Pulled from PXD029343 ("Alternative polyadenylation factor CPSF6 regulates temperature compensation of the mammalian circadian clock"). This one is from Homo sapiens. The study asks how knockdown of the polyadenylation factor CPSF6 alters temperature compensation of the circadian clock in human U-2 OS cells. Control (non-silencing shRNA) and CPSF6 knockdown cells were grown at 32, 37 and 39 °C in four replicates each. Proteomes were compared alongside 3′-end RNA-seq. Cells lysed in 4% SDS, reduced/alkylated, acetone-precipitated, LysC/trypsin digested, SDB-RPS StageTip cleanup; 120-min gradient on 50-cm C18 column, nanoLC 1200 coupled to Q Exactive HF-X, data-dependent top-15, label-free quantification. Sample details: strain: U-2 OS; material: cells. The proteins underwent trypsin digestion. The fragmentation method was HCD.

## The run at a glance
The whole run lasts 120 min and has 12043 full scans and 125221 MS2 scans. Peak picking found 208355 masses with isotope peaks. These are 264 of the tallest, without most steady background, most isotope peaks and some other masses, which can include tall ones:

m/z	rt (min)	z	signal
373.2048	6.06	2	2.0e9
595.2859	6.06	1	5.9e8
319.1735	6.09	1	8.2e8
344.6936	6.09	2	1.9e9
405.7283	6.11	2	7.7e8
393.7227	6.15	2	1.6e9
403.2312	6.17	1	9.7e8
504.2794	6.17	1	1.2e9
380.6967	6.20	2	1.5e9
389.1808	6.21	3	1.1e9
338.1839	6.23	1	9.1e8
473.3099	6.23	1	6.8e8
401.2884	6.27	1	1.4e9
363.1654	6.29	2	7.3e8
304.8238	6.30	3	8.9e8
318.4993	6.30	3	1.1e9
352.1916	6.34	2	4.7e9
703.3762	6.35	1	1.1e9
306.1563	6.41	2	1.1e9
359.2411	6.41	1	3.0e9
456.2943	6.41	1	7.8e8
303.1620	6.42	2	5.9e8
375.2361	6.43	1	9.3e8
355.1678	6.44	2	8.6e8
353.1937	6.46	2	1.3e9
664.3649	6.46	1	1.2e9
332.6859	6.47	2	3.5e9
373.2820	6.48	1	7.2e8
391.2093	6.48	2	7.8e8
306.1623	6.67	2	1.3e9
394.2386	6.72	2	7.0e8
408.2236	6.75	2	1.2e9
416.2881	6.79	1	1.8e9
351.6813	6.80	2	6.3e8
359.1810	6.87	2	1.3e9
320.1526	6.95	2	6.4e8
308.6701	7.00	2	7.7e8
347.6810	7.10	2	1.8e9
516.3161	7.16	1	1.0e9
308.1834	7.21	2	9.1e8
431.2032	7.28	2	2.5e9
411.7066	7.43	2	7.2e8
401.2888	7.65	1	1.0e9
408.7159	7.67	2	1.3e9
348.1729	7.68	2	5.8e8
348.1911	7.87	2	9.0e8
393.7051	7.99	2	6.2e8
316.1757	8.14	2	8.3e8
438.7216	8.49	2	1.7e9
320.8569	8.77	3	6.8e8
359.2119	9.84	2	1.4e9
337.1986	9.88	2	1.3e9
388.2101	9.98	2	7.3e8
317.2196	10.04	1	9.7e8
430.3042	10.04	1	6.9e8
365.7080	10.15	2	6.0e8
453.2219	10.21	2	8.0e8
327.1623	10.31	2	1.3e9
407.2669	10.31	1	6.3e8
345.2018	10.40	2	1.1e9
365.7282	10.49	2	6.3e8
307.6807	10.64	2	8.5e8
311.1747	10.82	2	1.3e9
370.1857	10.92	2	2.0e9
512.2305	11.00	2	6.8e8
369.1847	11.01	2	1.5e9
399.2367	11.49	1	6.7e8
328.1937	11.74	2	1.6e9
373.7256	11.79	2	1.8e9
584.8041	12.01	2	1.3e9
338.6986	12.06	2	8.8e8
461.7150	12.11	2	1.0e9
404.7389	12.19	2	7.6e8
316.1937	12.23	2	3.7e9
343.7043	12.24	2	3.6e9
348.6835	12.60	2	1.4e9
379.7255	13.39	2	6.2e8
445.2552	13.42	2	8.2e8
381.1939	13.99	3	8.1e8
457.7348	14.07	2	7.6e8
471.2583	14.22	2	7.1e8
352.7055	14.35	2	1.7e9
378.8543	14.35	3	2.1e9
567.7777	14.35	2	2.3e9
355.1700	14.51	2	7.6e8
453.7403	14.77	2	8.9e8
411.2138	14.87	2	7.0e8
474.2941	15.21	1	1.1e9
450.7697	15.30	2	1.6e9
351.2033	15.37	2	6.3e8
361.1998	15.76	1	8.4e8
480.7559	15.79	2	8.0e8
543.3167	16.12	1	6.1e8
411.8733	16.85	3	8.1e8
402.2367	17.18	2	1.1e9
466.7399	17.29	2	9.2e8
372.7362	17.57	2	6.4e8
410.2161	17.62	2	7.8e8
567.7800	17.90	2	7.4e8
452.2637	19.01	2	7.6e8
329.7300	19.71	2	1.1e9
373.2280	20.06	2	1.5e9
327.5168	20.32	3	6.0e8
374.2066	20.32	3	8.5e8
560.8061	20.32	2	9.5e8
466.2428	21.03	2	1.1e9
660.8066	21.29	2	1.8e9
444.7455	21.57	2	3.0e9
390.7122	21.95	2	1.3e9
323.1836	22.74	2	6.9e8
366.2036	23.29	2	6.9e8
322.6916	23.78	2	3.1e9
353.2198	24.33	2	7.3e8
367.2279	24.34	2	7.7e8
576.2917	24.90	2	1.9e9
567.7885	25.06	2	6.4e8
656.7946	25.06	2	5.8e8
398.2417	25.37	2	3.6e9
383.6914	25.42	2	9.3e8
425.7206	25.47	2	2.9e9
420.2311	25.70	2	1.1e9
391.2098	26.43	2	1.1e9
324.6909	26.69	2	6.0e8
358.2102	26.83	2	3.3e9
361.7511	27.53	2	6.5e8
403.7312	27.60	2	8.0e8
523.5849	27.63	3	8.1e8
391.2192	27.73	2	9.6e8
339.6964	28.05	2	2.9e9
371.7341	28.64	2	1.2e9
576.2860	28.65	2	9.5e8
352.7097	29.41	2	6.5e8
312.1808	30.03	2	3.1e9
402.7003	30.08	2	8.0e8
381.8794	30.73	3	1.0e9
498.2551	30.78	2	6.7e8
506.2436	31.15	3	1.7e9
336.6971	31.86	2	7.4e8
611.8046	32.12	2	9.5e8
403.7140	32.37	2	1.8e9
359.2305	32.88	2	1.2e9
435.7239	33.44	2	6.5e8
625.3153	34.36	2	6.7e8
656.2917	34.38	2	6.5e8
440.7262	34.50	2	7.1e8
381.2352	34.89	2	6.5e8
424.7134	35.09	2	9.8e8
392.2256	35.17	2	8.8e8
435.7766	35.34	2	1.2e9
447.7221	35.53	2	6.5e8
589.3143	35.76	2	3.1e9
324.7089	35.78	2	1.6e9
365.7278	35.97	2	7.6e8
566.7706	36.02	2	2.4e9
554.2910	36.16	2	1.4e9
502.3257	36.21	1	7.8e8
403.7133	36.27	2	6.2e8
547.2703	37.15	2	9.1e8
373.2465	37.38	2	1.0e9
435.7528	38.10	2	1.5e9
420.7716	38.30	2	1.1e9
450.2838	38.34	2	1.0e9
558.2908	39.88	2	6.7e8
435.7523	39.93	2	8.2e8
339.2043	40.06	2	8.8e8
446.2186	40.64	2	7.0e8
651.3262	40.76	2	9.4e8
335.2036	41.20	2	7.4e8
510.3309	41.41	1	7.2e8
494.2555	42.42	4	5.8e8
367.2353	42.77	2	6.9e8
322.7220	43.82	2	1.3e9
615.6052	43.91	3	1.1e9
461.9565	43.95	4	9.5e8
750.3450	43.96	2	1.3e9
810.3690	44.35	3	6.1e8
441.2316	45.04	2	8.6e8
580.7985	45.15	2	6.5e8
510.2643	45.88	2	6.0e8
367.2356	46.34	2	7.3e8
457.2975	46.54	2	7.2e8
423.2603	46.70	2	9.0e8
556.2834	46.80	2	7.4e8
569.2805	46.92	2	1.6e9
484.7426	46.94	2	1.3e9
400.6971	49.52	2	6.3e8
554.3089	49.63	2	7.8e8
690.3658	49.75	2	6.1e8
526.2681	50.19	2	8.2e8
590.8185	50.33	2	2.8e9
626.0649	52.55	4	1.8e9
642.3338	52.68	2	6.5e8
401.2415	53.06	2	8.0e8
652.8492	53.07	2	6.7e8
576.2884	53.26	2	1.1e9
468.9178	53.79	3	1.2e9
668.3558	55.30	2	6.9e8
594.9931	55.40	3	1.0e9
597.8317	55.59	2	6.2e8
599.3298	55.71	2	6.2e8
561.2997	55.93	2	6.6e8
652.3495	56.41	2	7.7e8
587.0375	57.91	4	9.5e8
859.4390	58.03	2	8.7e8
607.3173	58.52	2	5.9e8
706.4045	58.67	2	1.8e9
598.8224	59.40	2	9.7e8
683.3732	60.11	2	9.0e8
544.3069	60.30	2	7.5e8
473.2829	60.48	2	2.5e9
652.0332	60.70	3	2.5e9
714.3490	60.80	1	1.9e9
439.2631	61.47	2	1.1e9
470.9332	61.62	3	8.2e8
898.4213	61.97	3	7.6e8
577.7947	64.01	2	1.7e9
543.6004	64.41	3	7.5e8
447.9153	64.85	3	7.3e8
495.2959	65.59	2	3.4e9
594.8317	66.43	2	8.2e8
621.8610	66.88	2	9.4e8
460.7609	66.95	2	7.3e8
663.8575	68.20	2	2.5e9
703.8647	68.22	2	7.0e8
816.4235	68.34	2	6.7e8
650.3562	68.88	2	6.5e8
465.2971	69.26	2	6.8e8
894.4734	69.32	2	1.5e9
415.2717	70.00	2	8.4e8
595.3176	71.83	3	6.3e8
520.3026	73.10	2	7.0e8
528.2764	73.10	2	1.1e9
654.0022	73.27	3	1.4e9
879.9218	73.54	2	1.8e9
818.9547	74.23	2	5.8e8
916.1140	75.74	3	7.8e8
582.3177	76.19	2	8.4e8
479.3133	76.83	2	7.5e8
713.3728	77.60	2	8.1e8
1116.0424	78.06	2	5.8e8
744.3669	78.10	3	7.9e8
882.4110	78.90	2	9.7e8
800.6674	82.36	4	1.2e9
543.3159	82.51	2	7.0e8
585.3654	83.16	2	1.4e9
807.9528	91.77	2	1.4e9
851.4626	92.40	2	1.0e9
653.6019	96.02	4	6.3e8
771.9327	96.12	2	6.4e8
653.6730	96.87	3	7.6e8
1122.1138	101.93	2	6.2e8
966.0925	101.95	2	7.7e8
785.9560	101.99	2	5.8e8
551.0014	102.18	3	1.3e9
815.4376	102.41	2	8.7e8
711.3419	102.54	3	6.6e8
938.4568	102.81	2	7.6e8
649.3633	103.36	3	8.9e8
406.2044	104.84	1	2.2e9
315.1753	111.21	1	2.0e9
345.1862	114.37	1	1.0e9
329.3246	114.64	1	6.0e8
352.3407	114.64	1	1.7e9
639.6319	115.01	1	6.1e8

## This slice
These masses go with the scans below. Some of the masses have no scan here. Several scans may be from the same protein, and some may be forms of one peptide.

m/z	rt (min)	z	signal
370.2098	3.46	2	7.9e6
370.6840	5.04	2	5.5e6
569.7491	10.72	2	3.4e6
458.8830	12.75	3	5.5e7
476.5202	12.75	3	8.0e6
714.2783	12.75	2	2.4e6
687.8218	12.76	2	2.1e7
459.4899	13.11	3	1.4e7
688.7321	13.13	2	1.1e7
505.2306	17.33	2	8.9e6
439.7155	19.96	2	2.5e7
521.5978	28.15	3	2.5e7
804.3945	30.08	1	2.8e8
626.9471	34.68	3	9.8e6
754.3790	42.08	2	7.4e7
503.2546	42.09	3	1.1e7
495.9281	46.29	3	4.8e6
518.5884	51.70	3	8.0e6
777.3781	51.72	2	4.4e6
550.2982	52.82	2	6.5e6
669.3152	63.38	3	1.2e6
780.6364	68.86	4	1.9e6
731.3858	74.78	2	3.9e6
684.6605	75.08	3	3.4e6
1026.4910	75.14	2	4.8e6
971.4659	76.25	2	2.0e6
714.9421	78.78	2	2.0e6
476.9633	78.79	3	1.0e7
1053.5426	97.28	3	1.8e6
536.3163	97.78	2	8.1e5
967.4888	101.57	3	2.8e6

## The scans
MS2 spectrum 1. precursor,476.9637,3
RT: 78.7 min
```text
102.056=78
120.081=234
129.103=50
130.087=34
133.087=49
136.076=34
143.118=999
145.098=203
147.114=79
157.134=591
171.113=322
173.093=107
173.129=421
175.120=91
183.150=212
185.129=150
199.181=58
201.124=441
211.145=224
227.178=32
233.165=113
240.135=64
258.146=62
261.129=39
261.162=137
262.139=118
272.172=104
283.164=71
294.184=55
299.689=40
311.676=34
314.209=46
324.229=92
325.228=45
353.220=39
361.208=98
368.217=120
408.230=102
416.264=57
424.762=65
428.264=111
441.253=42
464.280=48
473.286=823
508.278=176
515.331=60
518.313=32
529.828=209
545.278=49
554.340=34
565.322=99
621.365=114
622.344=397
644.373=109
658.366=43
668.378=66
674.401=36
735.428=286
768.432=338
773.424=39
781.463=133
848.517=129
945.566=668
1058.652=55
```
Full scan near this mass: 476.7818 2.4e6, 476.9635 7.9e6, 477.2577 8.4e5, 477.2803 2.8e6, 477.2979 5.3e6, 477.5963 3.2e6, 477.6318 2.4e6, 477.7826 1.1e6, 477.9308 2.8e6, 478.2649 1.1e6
Fragment ions: 175.120 = y1; 272.172 = y2; 428.264 = y4; 565.322 = y5; 283.164 = y5++; 622.344 = y6; 311.676 = y6++; 735.428 = y7; 368.217 = y7++; 848.517 = y8; 424.762 = y8++; 945.566 = y9; 473.286 = y9++; 171.113 = b2; 258.146 = b3; 529.828 = b11++; 240.135 = b3-H2O; 353.220 = b4-H2O; 143.118 = a2; 173.129 = SI-CO internal; 183.150 = LP-CO internal; 199.181 = IL-CO internal; 201.124 = SI internal; 211.145 = LP internal; 227.178 = IL internal; 314.209 = SIL internal; 324.229 = ILP internal; 518.313 = PLLGH internal
Suggested sequence: AVSILPLLGHGVPR
Est. probability: 99%
Source protein: WW domain-binding protein 11 (WBP11, Q9Y2W2)
Probable second peptide in the scan: AIFLFVDK [z=2] - 147.114 = y1; 185.129 = b2; 262.139 = y2; 361.208 = y3; 508.278 = y4; 621.365 = y5; 768.432 = y6

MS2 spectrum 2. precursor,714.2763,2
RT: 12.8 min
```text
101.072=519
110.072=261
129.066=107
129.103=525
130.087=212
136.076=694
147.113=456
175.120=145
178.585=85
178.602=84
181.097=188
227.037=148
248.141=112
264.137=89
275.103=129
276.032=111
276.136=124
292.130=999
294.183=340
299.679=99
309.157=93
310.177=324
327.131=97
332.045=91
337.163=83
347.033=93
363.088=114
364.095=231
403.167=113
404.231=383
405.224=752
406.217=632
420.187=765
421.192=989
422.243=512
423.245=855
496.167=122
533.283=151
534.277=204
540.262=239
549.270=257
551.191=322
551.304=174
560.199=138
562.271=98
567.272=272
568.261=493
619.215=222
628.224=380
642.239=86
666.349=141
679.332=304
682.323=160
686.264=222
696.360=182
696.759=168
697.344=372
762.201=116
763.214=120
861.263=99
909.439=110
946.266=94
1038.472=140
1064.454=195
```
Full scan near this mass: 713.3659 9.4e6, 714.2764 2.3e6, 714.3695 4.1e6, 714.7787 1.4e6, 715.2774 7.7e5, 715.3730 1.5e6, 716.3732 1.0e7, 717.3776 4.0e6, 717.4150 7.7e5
Fragment ions: 147.113 = y1; 310.177 = y2; 567.272 = y4; 666.349 = y5; 909.439 = y7; 337.163 = b3; 762.201 = b6; 861.263 = b7; 129.103 = y1-H2O; 130.087 = y1-NH3; 549.270 = y4-H2O; 101.072 = Q immonium; 110.072 = H immonium; 136.076 = Y immonium
Suggested sequence: AQHEDQVEQYK plus an iron(III) ion in place of three protons (+52.911 Da), site not determined
Est. probability: 90%
Source protein: Prelamin-A/C (LMNA, P02545)

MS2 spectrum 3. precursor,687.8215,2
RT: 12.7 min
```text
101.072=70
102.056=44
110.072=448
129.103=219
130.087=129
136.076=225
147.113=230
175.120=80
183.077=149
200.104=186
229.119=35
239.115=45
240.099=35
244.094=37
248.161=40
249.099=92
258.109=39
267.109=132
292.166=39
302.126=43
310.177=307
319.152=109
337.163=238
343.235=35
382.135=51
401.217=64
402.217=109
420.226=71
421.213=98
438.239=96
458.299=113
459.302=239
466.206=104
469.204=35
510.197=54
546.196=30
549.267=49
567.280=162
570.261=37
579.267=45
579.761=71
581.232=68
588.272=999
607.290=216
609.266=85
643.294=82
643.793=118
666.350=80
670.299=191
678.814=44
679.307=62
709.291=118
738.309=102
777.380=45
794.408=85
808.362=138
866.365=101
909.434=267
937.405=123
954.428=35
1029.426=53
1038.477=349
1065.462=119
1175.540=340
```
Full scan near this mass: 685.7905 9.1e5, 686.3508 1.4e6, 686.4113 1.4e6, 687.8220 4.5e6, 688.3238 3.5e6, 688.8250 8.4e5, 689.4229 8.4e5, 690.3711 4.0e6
Compared with scan 2, the neutral mass is about 52.91 Da lighter. The peaks in common include that scan's b3, y1, y2, y4, y5 and y7. Shifted by that mass: that scan's b6 to 709.291, b7 to 808.362.
Fragment ions: 147.113 = y1; 310.177 = y2; 438.239 = y3; 567.280 = y4; 666.350 = y5; 794.408 = y6; 909.434 = y7; 1038.477 = y8; 1175.540 = y9; 588.272 = y9++; 200.104 = b2; 337.163 = b3; 466.206 = b4; 581.232 = b5; 709.291 = b6; 808.362 = b7; 937.405 = b8; 469.204 = b8++; 1065.462 = b9; 129.103 = y1-H2O; 130.087 = y1-NH3; 292.166 = y2-H2O; 420.226 = y3-H2O; 421.213 = y3-NH3; 549.267 = y4-H2O; 777.380 = y6-NH3; 579.267 = y9-H2O++; 579.761 = y9-NH3++; 643.294 = y10-H2O++; 643.793 = y10-NH3++; 183.077 = b2-NH3; 319.152 = b3-H2O; 678.814 = precursor-H2O++; 679.307 = precursor-NH3++; 229.119 = VE internal; 239.115 = HE-CO internal; 240.099 = EQ-H2O internal; 244.094 = DQ internal; 249.099 = HE-H2O internal; 258.109 = EQ internal; 267.109 = HE internal; 382.135 = HED internal; 510.197 = QHED internal; 101.072 = Q immonium; 102.056 = E immonium; 110.072 = H immonium; 136.076 = Y immonium
Suggested sequence: AQHEDQVEQYK
Est. probability: 99%
Source protein: Prelamin-A/C (LMNA, P02545)

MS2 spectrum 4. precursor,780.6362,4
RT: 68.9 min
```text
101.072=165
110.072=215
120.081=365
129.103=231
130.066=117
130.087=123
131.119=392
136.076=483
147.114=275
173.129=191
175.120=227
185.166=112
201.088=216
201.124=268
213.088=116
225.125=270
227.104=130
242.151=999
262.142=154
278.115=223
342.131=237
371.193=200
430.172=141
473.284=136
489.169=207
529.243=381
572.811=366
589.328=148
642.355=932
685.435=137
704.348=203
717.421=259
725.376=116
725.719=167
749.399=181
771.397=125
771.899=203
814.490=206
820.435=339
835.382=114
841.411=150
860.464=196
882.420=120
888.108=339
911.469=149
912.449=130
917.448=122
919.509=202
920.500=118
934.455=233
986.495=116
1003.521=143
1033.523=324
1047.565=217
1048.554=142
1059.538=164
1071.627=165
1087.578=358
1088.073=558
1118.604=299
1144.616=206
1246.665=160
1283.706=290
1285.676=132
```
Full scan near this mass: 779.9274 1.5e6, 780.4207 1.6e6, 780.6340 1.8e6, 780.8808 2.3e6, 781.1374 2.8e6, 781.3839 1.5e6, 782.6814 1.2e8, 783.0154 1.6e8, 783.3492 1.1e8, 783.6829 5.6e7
Fragment ions: 147.114 = y1; 262.142 = y2; 589.328 = y5; 704.348 = y6; 841.411 = y7; 912.449 = y8; 1285.676 = y11; 860.464 = y15++; 1003.521 = y18++; 1087.578 = y20++; 725.376 = y20+++; 888.108 = y24+++; 242.151 = b2; 371.193 = b3; 129.103 = y1-H2O; 130.087 = y1-NH3; 225.125 = b2-NH3; 342.131 = PED internal; 489.169 = PEDM(+15.99) internal; 101.072 = Q immonium; 110.072 = H immonium; 120.081 = F immonium; 1088.073 = y20++ M+1
Suggested sequence: LQESPEDM(+15.99)PAGQTPHTVILFAHN(+0.98)DLVDK
Est. probability: 85%
Source protein: DNA replication licensing factor MCM4 (MCM4, P33991)

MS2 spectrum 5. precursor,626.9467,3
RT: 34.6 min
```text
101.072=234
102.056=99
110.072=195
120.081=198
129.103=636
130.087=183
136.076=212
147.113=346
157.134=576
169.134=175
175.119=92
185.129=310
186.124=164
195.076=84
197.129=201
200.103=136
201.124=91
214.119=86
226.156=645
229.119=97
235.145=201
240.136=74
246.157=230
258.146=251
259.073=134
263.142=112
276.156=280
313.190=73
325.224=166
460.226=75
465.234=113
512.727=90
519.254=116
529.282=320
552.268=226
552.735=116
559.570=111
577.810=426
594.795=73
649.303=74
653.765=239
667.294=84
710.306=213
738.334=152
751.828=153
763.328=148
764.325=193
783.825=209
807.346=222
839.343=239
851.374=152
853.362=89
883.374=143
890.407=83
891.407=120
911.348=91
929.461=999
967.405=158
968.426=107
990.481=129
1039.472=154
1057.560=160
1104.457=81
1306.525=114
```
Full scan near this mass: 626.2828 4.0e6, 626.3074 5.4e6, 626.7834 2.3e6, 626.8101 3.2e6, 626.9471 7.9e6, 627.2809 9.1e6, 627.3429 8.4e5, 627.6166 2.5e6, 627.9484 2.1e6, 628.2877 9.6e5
Fragment ions: 147.113 = y1; 276.156 = y2; 552.268 = y4; 667.294 = y5; 738.334 = y6; 853.362 = y7; 967.405 = y8; 1104.457 = y9; 552.735 = y9++; 1306.525 = y11; 653.765 = y11++; 710.306 = y12++; 783.825 = y13++; 883.374 = y15++; 185.129 = b2; 313.190 = b3; 460.226 = b4; 129.103 = y1-H2O; 130.087 = y1-NH3; 258.146 = y2-H2O; 751.828 = y13-CH4SO++; 839.343 = y14-NH3++; 851.374 = y15-CH4SO++; 157.134 = a2; 101.072 = Q immonium; 102.056 = E immonium; 110.072 = H immonium; 120.081 = F immonium
Suggested sequence: LAQM(+15.99)ISDHNDADFEEK
Est. probability: 99%
Source protein: Ubiquitin-associated protein 2-like (UBAP2L, Q14157)

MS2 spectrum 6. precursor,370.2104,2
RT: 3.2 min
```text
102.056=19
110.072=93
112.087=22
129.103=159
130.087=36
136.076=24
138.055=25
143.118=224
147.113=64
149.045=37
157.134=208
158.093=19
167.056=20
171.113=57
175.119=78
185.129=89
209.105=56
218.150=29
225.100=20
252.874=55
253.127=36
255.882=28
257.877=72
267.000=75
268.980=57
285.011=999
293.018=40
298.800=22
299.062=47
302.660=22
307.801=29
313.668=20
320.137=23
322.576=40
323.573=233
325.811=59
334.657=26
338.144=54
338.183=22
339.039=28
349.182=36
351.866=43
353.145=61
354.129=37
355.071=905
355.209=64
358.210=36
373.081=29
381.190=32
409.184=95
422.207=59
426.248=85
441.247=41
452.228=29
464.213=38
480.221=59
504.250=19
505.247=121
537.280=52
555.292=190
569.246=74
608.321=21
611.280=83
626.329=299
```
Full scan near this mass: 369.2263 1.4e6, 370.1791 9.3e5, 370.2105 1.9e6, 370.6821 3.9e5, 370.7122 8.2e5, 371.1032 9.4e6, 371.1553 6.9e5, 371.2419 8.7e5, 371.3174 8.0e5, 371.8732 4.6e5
Fragment ions: 147.113 = y1; 218.150 = y2; 355.209 = y3; 426.248 = y4; 555.292 = y5; 626.329 = y6; 313.668 = y6++; 185.129 = b2; 129.103 = y1-H2O; 130.087 = y1-NH3; 338.183 = y3-NH3; 537.280 = y5-H2O; 608.321 = y6-H2O; 157.134 = a2; 320.137 = EAH-H2O internal; 338.144 = EAH internal; 409.184 = AEAH internal; 102.056 = E immonium; 110.072 = H immonium
Suggested sequence: LAEAHAK
Est. probability: 99%
Source protein: DNA replication licensing factor MCM4 (MCM4, P33991)

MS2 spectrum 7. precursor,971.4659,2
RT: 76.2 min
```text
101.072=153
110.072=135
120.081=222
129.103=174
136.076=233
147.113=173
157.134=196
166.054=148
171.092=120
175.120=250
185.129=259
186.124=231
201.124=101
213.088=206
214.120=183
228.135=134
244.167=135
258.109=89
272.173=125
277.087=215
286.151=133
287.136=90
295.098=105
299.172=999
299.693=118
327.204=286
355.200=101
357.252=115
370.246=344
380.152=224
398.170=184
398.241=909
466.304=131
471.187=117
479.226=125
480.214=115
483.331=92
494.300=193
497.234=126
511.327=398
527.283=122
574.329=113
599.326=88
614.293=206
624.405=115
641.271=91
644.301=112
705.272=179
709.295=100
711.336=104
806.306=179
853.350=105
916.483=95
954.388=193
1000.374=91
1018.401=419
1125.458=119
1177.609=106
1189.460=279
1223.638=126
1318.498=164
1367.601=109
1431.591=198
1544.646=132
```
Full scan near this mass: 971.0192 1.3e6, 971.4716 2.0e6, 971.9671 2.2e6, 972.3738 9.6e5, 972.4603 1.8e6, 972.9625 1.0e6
Fragment ions: 166.054 = y1; 295.098 = y2; 705.272 = y5; 806.306 = y6; 1018.401 = y8; 1189.460 = y10; 1318.498 = y11; 1431.591 = y12; 1544.646 = y13; 185.129 = b2; 299.172 = b3; 398.241 = b4; 511.327 = b5; 624.405 = b6; 277.087 = y2-H2O; 641.271 = y5-CH4SO; 1000.374 = y8-H2O; 1125.458 = y10-CH4SO; 494.300 = b5-NH3; 157.134 = a2; 370.246 = a4; 483.331 = a5; 186.124 = NV-CO internal; 213.088 = PD internal; 214.120 = NV internal; 228.135 = IN internal; 327.204 = INV internal; 398.170 = EGNP internal; 110.072 = H immonium
Suggested sequence: AINVLLEGNPDTHSWEM(+15.99)
Est. probability: 99%
Source protein: Ubiquitin-associated protein 2-like (UBAP2L, Q14157)

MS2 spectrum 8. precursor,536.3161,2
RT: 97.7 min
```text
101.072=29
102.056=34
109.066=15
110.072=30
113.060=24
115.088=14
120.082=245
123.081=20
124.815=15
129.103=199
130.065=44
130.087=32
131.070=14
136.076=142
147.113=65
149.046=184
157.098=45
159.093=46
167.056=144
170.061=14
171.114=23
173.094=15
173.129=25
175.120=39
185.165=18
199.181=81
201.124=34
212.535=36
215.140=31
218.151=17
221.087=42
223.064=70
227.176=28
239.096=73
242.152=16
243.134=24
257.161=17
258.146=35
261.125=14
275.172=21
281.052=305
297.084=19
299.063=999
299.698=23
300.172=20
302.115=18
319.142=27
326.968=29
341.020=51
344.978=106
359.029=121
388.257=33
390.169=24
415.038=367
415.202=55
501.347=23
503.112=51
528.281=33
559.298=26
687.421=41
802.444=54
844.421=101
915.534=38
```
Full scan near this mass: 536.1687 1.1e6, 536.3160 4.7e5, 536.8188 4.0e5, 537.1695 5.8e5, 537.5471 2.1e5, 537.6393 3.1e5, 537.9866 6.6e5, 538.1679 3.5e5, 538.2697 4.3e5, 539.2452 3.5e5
Fragment ions: 147.113 = y1; 275.172 = y2; 388.257 = y3; 687.421 = y5; 802.444 = y6; 915.534 = y7; 157.098 = b2; 130.087 = y1-NH3; 257.161 = y2-H2O; 258.146 = y2-NH3; 129.103 = a2; 101.072 = Q immonium; 159.093 = W immonium
Suggested sequence: GVLDWLIQK
Est. probability: 90%
Source protein: Inhibitor of Bruton tyrosine kinase (IBTK, Q9P2D0)

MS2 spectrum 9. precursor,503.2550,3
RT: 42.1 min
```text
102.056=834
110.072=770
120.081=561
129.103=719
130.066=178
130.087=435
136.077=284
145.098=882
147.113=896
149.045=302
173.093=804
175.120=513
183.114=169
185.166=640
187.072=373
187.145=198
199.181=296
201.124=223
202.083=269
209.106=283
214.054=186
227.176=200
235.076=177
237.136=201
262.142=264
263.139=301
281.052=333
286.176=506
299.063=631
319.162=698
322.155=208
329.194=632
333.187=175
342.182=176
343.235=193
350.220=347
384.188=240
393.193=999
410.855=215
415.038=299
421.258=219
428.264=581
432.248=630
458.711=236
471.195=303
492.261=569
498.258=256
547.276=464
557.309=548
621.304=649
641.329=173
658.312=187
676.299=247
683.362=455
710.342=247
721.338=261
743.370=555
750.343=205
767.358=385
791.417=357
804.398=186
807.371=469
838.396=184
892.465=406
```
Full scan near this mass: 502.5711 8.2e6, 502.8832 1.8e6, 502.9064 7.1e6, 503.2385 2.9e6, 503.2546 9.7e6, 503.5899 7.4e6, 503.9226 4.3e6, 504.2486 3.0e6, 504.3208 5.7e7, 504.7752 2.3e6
Fragment ions: 175.120 = y1; 322.155 = y2; 393.193 = y3; 492.261 = y4; 621.304 = y5; 750.343 = y6; 807.371 = y7; 173.093 = b2; 286.176 = b3; 329.194 = y3-CH4SO; 428.264 = y4-CH4SO; 557.309 = y5-CH4SO; 743.370 = y7-CH4SO; 145.098 = a2; 102.056 = E immonium
Suggested sequence: TALINSTGEEVAM(+15.99)R
Est. probability: 99%
Source protein: Prelamin-A/C (LMNA, P02545)
Probable second peptide in the scan: IVHAFDM(+15.99)EDLGDK [z=3] - 147.113 = y1; 262.142 = y2; 319.162 = y3; 350.220 = b3; 421.258 = b4; 432.248 = y4; 547.276 = y5

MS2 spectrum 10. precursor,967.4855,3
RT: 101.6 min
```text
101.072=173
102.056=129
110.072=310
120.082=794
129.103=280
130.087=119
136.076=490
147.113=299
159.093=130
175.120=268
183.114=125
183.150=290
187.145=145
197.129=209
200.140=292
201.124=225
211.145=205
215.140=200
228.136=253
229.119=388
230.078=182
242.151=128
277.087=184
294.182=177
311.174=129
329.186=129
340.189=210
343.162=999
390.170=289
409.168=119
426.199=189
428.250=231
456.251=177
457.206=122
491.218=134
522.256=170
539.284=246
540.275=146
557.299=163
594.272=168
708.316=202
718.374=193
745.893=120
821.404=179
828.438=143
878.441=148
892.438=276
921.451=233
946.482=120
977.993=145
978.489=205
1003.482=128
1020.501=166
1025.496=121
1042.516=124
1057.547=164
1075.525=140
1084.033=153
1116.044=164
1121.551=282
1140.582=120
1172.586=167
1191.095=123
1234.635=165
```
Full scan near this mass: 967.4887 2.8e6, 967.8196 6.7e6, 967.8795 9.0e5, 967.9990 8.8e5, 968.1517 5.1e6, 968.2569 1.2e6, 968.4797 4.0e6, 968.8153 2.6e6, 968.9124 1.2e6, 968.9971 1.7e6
Fragment ions: 147.113 = y1; 457.206 = y3; 594.272 = y4; 708.316 = y5; 821.404 = y6; 892.438 = y7; 1020.501 = y8; 1121.551 = y9; 1234.635 = y10; 921.451 = y16++; 977.993 = y17++; 1042.516 = y18++; 1116.044 = y19++; 1172.586 = y20++; 229.119 = b2; 343.162 = b3; 456.251 = b4; 557.299 = b5; 129.103 = y1-H2O; 130.087 = y1-NH3; 828.438 = y7-CH4SO; 1003.482 = y8-NH3; 1057.547 = y9-CH4SO; 1084.033 = y19-CH4SO++; 1140.582 = y20-CH4SO++; 539.284 = b5-H2O; 540.275 = b5-NH3; 201.124 = a2; 428.250 = a4; 187.145 = LT-CO internal; 197.129 = LT-H2O internal; 200.140 = NL-CO internal; 215.140 = LT internal; 228.136 = NL internal; 230.078 = DN internal; 277.087 = M(+15.99)E internal; 311.174 = NLT-H2O internal; 329.186 = NLT internal; 390.170 = LM(+15.99)E internal; 491.218 = TLM(+15.99)E internal; 101.072 = Q immonium; 102.056 = E immonium; 110.072 = H immonium; 120.082 = F immonium; 136.076 = Y immonium; 978.489 = y17++ M+1
Suggested sequence: LDNLTLM(+15.99)EINTSGTFLTQALNHM(+15.99)YK
Est. probability: 99%
Source protein: DNA replication complex GINS protein PSF2 (GINS2, Q9Y248)

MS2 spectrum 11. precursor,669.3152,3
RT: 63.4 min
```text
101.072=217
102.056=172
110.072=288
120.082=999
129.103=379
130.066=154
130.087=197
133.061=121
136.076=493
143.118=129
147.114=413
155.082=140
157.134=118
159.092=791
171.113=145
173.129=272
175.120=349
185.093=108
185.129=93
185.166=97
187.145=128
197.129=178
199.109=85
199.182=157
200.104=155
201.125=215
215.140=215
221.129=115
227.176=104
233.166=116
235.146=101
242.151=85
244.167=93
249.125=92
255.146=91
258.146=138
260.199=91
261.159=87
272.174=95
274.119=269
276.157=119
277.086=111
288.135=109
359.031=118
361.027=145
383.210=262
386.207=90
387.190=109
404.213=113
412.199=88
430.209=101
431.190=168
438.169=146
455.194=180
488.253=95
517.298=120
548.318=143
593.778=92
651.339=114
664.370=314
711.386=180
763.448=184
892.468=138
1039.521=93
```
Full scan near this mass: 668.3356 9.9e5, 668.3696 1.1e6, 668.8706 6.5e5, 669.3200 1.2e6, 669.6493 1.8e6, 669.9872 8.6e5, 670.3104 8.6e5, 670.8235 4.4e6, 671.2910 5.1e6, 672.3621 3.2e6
Fragment ions: 147.114 = y1; 276.157 = y2; 404.213 = y3; 517.298 = y4; 664.370 = y5; 763.448 = y6; 892.468 = y7; 1039.521 = y8; 593.778 = y9++; 200.104 = b2; 129.103 = y1-H2O; 130.087 = y1-NH3; 258.146 = y2-H2O; 130.066 = y2-NH3++; 386.207 = y3-H2O; 387.190 = y3-NH3; 430.209 = b4-H2O; 431.190 = b4-NH3; 101.072 = a1; 102.056 = E immonium; 120.082 = F immonium
Suggested sequence: QAFTPSSTM(+15.99)M(+15.99)EVFLQEK
Est. probability: 99%
Source protein: Ubiquitin-associated protein 2-like (UBAP2L, Q14157)

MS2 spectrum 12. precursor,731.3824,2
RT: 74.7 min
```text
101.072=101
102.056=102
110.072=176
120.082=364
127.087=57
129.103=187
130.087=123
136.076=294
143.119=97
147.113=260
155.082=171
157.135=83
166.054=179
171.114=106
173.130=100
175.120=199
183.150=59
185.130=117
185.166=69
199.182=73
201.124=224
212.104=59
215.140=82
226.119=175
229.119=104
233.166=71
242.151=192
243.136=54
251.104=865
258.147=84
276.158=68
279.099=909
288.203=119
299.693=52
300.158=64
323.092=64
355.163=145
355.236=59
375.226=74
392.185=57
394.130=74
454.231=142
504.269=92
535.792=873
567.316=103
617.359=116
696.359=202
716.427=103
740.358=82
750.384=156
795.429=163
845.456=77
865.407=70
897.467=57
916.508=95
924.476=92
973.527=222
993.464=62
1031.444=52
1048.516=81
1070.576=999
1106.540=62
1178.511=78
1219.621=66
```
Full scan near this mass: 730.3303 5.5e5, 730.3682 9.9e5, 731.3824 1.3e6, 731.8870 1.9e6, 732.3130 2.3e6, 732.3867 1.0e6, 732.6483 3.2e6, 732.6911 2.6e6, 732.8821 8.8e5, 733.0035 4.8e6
Fragment ions: 147.113 = y1; 276.158 = y2; 375.226 = y3; 504.269 = y4; 617.359 = y5; 716.427 = y6; 845.456 = y7; 916.508 = y8; 973.527 = y9; 1070.576 = y10; 535.792 = y10++; 279.099 = b2; 392.185 = b3; 129.103 = y1-H2O; 130.087 = y1-NH3; 258.147 = y2-H2O; 251.104 = a2; 127.087 = PG-CO internal; 155.082 = PG internal; 201.124 = EV-CO internal; 215.140 = LE-CO internal; 226.119 = PGA internal; 229.119 = EV internal; 243.136 = LE internal; 300.158 = AEV internal; 355.163 = PGAE internal; 454.231 = PGAEV internal; 567.316 = PGAEVL internal; 102.056 = E immonium; 136.076 = Y immonium
Suggested sequence: DYIPGAEVLEVEK
Est. probability: 99%
Source protein: Protein SDA1 homolog (SDAD1, Q9NVU7)

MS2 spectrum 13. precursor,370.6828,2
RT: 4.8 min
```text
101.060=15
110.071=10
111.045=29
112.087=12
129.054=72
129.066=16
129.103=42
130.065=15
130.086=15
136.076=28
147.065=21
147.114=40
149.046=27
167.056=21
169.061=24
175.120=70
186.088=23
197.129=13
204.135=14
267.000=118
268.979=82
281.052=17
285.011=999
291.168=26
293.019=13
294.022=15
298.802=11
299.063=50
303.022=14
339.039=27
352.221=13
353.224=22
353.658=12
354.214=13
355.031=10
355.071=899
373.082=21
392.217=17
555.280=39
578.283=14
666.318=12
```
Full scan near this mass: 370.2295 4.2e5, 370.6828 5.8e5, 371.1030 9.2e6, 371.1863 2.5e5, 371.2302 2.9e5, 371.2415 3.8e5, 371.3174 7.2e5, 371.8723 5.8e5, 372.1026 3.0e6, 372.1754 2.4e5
Fragment ions: 147.114 = y1; 204.135 = y2; 291.168 = y3; 392.217 = y4; 555.280 = y5; 186.088 = b2; 129.103 = y1-H2O; 130.086 = y1-NH3; 666.318 = y6-NH3; 169.061 = b2-NH3; 136.076 = Y immonium
Suggested sequence: GQYTSGK
Est. probability: 90%
Source protein: DNA replication licensing factor MCM4 (MCM4, P33991)

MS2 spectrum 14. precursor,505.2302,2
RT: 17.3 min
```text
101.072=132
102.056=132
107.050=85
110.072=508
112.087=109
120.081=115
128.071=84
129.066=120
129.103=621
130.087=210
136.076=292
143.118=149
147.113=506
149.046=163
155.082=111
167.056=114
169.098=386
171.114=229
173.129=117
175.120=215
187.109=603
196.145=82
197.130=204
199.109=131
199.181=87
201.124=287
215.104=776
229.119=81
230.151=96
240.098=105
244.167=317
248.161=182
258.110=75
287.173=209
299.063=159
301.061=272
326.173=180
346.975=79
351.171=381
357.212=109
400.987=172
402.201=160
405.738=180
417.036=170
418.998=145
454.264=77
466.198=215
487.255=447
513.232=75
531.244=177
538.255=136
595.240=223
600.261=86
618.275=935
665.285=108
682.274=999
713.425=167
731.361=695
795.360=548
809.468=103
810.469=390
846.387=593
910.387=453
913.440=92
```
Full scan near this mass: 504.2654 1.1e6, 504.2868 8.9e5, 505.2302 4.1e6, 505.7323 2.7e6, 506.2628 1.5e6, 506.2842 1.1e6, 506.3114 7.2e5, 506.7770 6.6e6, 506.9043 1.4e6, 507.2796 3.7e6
Fragment ions: 147.113 = y1; 351.171 = y3; 466.198 = y4; 595.240 = y5; 682.274 = y6; 795.360 = y7; 910.387 = y8; 215.104 = b2; 129.103 = y1-H2O; 130.087 = y1-NH3; 230.151 = y2-CH4SO; 287.173 = y3-CH4SO; 402.201 = y4-CH4SO; 531.244 = y5-CH4SO; 618.275 = y6-CH4SO; 731.361 = y7-CH4SO; 846.387 = y8-CH4SO; 187.109 = a2; 102.056 = E immonium
Suggested sequence: VDISEDGM(+15.99)K
Est. probability: 99%
Source protein: Replication factor C subunit 5 (RFC5, P40937)

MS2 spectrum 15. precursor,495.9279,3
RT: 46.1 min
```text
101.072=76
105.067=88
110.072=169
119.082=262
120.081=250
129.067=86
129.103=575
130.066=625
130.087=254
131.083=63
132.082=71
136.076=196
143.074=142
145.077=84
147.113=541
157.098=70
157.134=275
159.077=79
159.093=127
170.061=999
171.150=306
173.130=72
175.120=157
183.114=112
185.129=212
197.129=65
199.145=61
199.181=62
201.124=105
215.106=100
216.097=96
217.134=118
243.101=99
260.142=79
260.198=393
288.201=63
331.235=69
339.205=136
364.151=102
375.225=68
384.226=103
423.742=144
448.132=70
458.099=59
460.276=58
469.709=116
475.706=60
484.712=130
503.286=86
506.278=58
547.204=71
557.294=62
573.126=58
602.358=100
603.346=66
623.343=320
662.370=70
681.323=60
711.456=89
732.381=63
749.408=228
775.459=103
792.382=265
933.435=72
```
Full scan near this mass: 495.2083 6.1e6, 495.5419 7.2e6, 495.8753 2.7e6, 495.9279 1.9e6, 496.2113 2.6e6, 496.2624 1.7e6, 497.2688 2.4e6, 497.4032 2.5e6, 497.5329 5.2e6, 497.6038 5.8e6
Fragment ions: 147.113 = y1; 260.198 = y2; 375.225 = y3; 933.435 = y7; 185.129 = b2; 129.103 = y1-H2O; 130.087 = y1-NH3; 157.134 = a2; 110.072 = H immonium; 136.076 = Y immonium
Suggested sequence: ALAPSIYEHEDIK
Est. probability: 80%
Source protein: DNA replication licensing factor MCM4 (MCM4, P33991), if the peptide is right

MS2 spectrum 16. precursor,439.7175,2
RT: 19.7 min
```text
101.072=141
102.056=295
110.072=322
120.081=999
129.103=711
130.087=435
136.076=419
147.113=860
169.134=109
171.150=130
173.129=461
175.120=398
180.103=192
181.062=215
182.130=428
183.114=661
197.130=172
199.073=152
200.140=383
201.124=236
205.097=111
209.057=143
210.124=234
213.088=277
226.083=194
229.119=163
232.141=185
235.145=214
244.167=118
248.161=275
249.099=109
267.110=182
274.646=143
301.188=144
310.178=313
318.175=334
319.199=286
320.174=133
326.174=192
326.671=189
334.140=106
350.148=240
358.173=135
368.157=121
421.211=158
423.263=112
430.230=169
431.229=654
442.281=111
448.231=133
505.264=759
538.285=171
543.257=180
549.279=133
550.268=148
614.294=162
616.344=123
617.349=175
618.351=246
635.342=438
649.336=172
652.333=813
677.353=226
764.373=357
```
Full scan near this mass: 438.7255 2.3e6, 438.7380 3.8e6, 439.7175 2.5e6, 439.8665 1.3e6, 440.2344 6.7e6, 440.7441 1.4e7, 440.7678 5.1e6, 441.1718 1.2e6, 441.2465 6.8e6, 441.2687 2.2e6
Fragment ions: 147.113 = y1; 310.178 = y2; 423.263 = y3; 538.285 = y4; 635.342 = y5; 318.175 = y5++; 129.103 = y1-H2O; 130.087 = y1-NH3; 226.083 = b2-H2O; 102.056 = a1; 326.174 = PDI internal; 136.076 = Y immonium
Suggested sequence: ENPDIYK
Est. probability: 98%
Source protein: WW domain-binding protein 11 (WBP11, Q9Y2W2)

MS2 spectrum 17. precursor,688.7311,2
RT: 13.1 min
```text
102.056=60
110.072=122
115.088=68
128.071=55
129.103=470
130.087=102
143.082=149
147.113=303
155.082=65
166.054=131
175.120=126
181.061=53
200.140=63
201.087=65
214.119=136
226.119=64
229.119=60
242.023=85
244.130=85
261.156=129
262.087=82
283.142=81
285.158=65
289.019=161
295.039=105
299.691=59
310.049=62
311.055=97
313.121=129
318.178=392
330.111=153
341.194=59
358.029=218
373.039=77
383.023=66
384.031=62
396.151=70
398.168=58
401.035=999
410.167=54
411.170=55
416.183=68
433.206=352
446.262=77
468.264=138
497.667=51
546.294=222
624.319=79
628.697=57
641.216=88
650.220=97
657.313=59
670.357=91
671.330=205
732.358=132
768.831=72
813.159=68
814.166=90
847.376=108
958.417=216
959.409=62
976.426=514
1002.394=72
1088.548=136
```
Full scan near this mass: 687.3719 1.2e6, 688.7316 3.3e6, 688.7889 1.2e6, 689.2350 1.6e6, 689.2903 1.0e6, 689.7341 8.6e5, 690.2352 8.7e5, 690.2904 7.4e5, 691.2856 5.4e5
Fragment ions: 147.113 = y1; 261.156 = y2; 318.178 = y3; 433.206 = y4; 546.294 = y5; 732.358 = y7; 847.376 = y8; 976.426 = y9; 401.035 = b3; 129.103 = y1-H2O; 130.087 = y1-NH3; 244.130 = y2-NH3; 416.183 = y4-NH3; 958.417 = y9-H2O; 383.023 = b3-H2O; 813.159 = b7-H2O; 373.039 = a3; 229.119 = ID internal; 102.056 = E immonium
Suggested sequence: EAM(+15.99)EDGEIDGNK with an iron(III) ion in place of three protons (+52.911 Da) (unlocalised)
Est. probability: 90%
Source protein: Nucleolin (NCL, P19338)

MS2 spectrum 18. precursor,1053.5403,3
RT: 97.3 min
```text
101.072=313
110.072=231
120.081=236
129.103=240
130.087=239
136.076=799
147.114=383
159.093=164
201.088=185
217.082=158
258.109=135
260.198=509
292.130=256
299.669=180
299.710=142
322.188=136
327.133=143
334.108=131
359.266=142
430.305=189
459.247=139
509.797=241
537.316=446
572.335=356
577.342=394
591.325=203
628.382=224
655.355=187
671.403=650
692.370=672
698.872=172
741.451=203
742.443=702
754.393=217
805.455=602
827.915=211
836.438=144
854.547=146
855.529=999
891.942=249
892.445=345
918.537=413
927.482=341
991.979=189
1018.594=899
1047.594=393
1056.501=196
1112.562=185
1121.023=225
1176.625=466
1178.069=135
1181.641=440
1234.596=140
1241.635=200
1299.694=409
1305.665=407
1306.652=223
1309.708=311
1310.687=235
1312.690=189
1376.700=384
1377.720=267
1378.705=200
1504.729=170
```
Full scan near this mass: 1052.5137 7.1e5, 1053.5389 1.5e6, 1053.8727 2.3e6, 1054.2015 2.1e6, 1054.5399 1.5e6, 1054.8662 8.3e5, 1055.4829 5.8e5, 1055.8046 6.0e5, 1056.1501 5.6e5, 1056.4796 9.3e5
Fragment ions: 147.114 = y1; 260.198 = y2; 359.266 = y3; 430.305 = y4; 577.342 = y5; 692.370 = y6; 805.455 = y7; 918.537 = y8; 1047.594 = y9; 1176.625 = y10; 1305.665 = y11; 1376.700 = y12; 1504.729 = y13; 322.188 = b3; 459.247 = b4; 572.335 = b5; 671.403 = b6; 742.443 = b7; 855.529 = b8; 1018.594 = b9; 509.797 = b9++; 1181.641 = b10; 591.325 = b10++; 1309.708 = b11; 655.355 = b11++; 698.872 = b12++; 827.915 = b14++; 891.942 = b15++; 991.979 = b17++; 1056.501 = b18++; 1121.023 = b19++; 129.103 = y1-H2O; 130.087 = y1-NH3; 741.451 = y7-CH4SO; 1378.705 = b12-H2O; 754.393 = b13-H2O++; 201.088 = AE internal; 217.082 = SE internal; 258.109 = EQ internal; 292.130 = YQ internal; 327.133 = YY internal; 334.108 = DM(+15.99)A internal; 101.072 = Q immonium; 110.072 = H immonium; 136.076 = Y immonium; 892.445 = b15++ M+1
Suggested sequence: LAHHLVALYYQSEEQAEEELLDM(+15.99)AVLK
Est. probability: 99%
Source protein: DNA replication licensing factor MCM4 (MCM4, P33991)

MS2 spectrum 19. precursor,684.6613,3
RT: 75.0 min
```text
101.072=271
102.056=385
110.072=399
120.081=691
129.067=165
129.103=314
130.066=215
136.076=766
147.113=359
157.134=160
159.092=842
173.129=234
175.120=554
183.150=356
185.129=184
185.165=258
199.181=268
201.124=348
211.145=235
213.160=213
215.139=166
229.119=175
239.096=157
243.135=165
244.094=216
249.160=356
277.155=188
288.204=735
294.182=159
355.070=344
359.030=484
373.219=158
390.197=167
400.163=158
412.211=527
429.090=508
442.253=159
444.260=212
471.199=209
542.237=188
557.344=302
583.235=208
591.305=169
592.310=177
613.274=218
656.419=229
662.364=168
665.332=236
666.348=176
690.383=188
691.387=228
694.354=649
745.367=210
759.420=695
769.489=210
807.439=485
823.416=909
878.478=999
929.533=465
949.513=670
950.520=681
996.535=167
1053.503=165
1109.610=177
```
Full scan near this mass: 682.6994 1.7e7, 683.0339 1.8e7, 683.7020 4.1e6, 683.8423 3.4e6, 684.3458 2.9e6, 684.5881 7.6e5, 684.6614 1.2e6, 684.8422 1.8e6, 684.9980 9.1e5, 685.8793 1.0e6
Fragment ions: 175.120 = y1; 613.274 = y4; 823.416 = y6; 412.211 = y6++; 1053.503 = y8; 662.364 = y5-CH4SO; 759.420 = y6-CH4SO; 583.235 = b5-H2O; 102.056 = a1; 101.072 = Q immonium; 136.076 = Y immonium
Suggested sequence: EEENVGIDITEPLYM(+15.99)QR
Est. probability: 90%
Source protein: DNA replication licensing factor MCM4 (MCM4, P33991)
Probable second peptide in the scan: SGSWAAIYQDIR [z=2] - 288.204 = y2; 694.354 = y5; 807.439 = y6; 878.478 = y7; 949.513 = y8

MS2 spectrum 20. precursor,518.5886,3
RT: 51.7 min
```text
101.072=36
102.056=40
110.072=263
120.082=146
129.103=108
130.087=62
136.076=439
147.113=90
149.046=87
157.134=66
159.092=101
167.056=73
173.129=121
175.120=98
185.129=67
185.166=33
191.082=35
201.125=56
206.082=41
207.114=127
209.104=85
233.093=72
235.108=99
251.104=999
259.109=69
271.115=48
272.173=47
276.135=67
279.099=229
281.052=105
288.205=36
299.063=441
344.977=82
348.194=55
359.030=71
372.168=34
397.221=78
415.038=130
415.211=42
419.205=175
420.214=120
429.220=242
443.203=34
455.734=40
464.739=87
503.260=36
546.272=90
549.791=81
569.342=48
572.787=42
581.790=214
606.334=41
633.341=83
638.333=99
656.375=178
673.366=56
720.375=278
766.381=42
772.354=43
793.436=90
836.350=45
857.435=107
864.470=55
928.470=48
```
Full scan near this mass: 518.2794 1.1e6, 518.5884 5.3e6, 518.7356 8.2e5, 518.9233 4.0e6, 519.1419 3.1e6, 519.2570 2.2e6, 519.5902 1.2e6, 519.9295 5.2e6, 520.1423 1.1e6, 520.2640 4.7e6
Fragment ions: 175.120 = y1; 272.173 = y2; 419.205 = y3; 633.341 = y5; 720.375 = y6; 857.435 = y7; 429.220 = y7++; 928.470 = y8; 464.739 = y8++; 546.272 = y9++; 581.790 = y10++; 638.333 = y11++; 279.099 = b2; 569.342 = y5-CH4SO; 656.375 = y6-CH4SO; 793.436 = y7-CH4SO; 397.221 = y7-CH4SO++; 420.214 = y7-H2O++; 864.470 = y8-CH4SO; 455.734 = y8-H2O++; 549.791 = y10-CH4SO++; 572.787 = y10-H2O++; 606.334 = y11-CH4SO++; 251.104 = a2; 157.134 = IA-CO internal; 185.129 = IA internal; 207.114 = AY-CO internal; 209.104 = AH internal; 235.108 = AY internal; 348.194 = YIA internal; 372.168 = YAH internal; 443.203 = AYAH internal; 110.072 = H immonium; 136.076 = Y immonium
Suggested sequence: DYIAYAHSTIM(+15.99)PR
Est. probability: 99%
Source protein: DNA replication licensing factor MCM4 (MCM4, P33991)

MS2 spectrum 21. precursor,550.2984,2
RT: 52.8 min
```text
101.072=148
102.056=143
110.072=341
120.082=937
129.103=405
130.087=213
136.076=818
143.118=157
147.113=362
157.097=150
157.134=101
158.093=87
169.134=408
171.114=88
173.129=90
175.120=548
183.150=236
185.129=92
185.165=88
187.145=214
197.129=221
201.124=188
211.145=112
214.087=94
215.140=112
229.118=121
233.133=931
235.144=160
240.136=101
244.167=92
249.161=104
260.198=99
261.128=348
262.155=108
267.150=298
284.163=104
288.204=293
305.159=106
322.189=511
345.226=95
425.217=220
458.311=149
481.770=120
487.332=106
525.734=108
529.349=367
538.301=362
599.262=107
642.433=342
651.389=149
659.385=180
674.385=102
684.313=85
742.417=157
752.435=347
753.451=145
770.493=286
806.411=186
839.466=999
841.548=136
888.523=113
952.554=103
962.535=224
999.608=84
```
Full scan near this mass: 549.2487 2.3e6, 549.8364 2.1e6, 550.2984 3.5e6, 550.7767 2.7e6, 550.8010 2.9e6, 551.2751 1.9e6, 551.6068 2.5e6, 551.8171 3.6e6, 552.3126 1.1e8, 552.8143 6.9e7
Fragment ions: 175.120 = y1; 262.155 = y2; 425.217 = y3; 538.301 = y4; 651.389 = y5; 752.435 = y6; 839.466 = y7; 952.554 = y8; 261.128 = b2; 158.093 = y1-NH3; 197.129 = b2-CH4SO; 284.163 = b3-CH4SO; 233.133 = a2; 136.076 = Y immonium
Suggested sequence: M(+15.99)LSTILYSR
Est. probability: 99%
Source protein: Proteasome subunit beta type-1 (PSMB1, P20618)

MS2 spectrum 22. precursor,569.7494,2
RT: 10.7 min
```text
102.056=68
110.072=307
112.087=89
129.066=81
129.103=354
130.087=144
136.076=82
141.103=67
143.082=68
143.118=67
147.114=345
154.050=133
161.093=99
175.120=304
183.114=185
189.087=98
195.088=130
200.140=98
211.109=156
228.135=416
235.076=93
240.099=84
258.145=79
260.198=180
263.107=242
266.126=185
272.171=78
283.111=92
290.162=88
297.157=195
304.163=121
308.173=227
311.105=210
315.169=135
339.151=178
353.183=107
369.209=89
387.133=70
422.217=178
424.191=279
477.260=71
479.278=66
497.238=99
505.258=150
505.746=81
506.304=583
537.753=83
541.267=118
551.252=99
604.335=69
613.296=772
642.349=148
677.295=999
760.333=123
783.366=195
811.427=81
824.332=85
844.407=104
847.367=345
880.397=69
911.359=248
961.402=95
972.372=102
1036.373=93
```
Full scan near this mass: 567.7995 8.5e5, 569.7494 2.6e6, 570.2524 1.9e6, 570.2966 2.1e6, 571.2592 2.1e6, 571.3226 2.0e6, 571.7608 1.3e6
Fragment ions: 175.120 = y1; 304.163 = y2; 677.295 = y5; 339.151 = y5++; 824.332 = y6; 911.359 = y7; 228.135 = b2; 315.169 = b3; 613.296 = y5-CH4SO; 760.333 = y6-CH4SO; 847.367 = y7-CH4SO; 961.402 = y8-CH4SO; 211.109 = b2-NH3; 297.157 = b3-H2O; 200.140 = a2; 537.753 = precursor-CH4SO++; 102.056 = E immonium; 112.087 = R-NH3 immonium
Suggested sequence: LNSM(+15.99)PM(+15.99)EER
Est. probability: 99%
Source protein: Protein SDA1 homolog (SDAD1, Q9NVU7)

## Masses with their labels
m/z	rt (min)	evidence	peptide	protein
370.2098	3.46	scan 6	LAEAHAK	MCM4
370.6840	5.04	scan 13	GQYTSGK	MCM4
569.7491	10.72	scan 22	LNSM(+15.99)PM(+15.99)EER	SDAD1
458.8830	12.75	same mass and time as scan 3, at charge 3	AQHEDQVEQYK	LMNA
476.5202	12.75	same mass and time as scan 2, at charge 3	AQHEDQVEQYK with an iron(III) ion in place of three protons (+52.911 Da); the site is not settled	LMNA
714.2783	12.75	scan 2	AQHEDQVEQYK with an iron(III) ion in place of three protons (+52.911 Da); the site is not settled	LMNA
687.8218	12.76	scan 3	AQHEDQVEQYK	LMNA
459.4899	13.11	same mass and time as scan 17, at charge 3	EAM(+15.99)EDGEIDGNK, carrying an iron(III) ion in place of three protons (+52.911 Da) at an undetermined site	NCL
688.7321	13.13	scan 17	EAM(+15.99)EDGEIDGNK and an iron(III) ion in place of three protons (+52.911 Da), position not fixed by the fragments	NCL
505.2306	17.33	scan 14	VDISEDGM(+15.99)K	RFC5
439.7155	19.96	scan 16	ENPDIYK	WBP11
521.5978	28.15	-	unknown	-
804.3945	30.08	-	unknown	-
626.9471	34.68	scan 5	LAQM(+15.99)ISDHNDADFEEK	UBAP2L
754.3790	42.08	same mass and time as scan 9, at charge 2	TALINSTGEEVAM(+15.99)R	LMNA
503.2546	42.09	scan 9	TALINSTGEEVAM(+15.99)R	LMNA
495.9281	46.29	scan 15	ALAPSIYEHEDIK (uncertain)	MCM4, if the peptide is right
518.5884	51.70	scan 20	DYIAYAHSTIM(+15.99)PR	MCM4
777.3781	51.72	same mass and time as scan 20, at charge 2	DYIAYAHSTIM(+15.99)PR	MCM4
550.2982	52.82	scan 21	M(+15.99)LSTILYSR	PSMB1
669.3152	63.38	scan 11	QAFTPSSTM(+15.99)M(+15.99)EVFLQEK	UBAP2L
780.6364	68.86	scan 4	LQESPEDM(+15.99)PAGQTPHTVILFAHN(+0.98)DLVDK	MCM4
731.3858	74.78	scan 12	DYIPGAEVLEVEK	SDAD1
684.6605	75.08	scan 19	EEENVGIDITEPLYM(+15.99)QR	MCM4
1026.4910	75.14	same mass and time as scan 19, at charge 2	EEENVGIDITEPLYM(+15.99)QR	MCM4
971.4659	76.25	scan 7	AINVLLEGNPDTHSWEM(+15.99)	UBAP2L
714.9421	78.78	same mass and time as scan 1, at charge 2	AVSILPLLGHGVPR	WBP11
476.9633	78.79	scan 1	AVSILPLLGHGVPR	WBP11
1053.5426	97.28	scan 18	LAHHLVALYYQSEEQAEEELLDM(+15.99)AVLK	MCM4
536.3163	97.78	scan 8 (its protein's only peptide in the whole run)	GVLDWLIQK	IBTK (rests on one peptide)
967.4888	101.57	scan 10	LDNLTLM(+15.99)EINTSGTFLTQALNHM(+15.99)YK	GINS2

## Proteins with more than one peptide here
- Scans 1 and 16: 2 peptides of WW domain-binding protein 11 (WBP11, Q9Y2W2). These scans cover residues 99-105 and 179-192 of its 641 residues.
- Scans 2, 3 and 9: 2 peptides of Prelamin-A/C (LMNA, P02545). These scans cover residues 250-260 and 528-541 of its 664 residues.
- Scans 4, 6, 13, 18, 19 and 20: 6 peptides of DNA replication licensing factor MCM4 (MCM4, P33991). These scans cover residues 180-196, 354-381, 530-536, 662-701 and 740-746 of its 863 residues. Scan 15 may belong here too.
- Scans 5, 7 and 11: 3 peptides of Ubiquitin-associated protein 2-like (UBAP2L, Q14157). These scans cover residues 38-53, 82-98 and 422-438 of its 1087 residues.
- Scans 12 and 22: 2 peptides of Protein SDA1 homolog (SDAD1, Q9NVU7). These scans cover residues 474-486 and 530-538 of its 687 residues.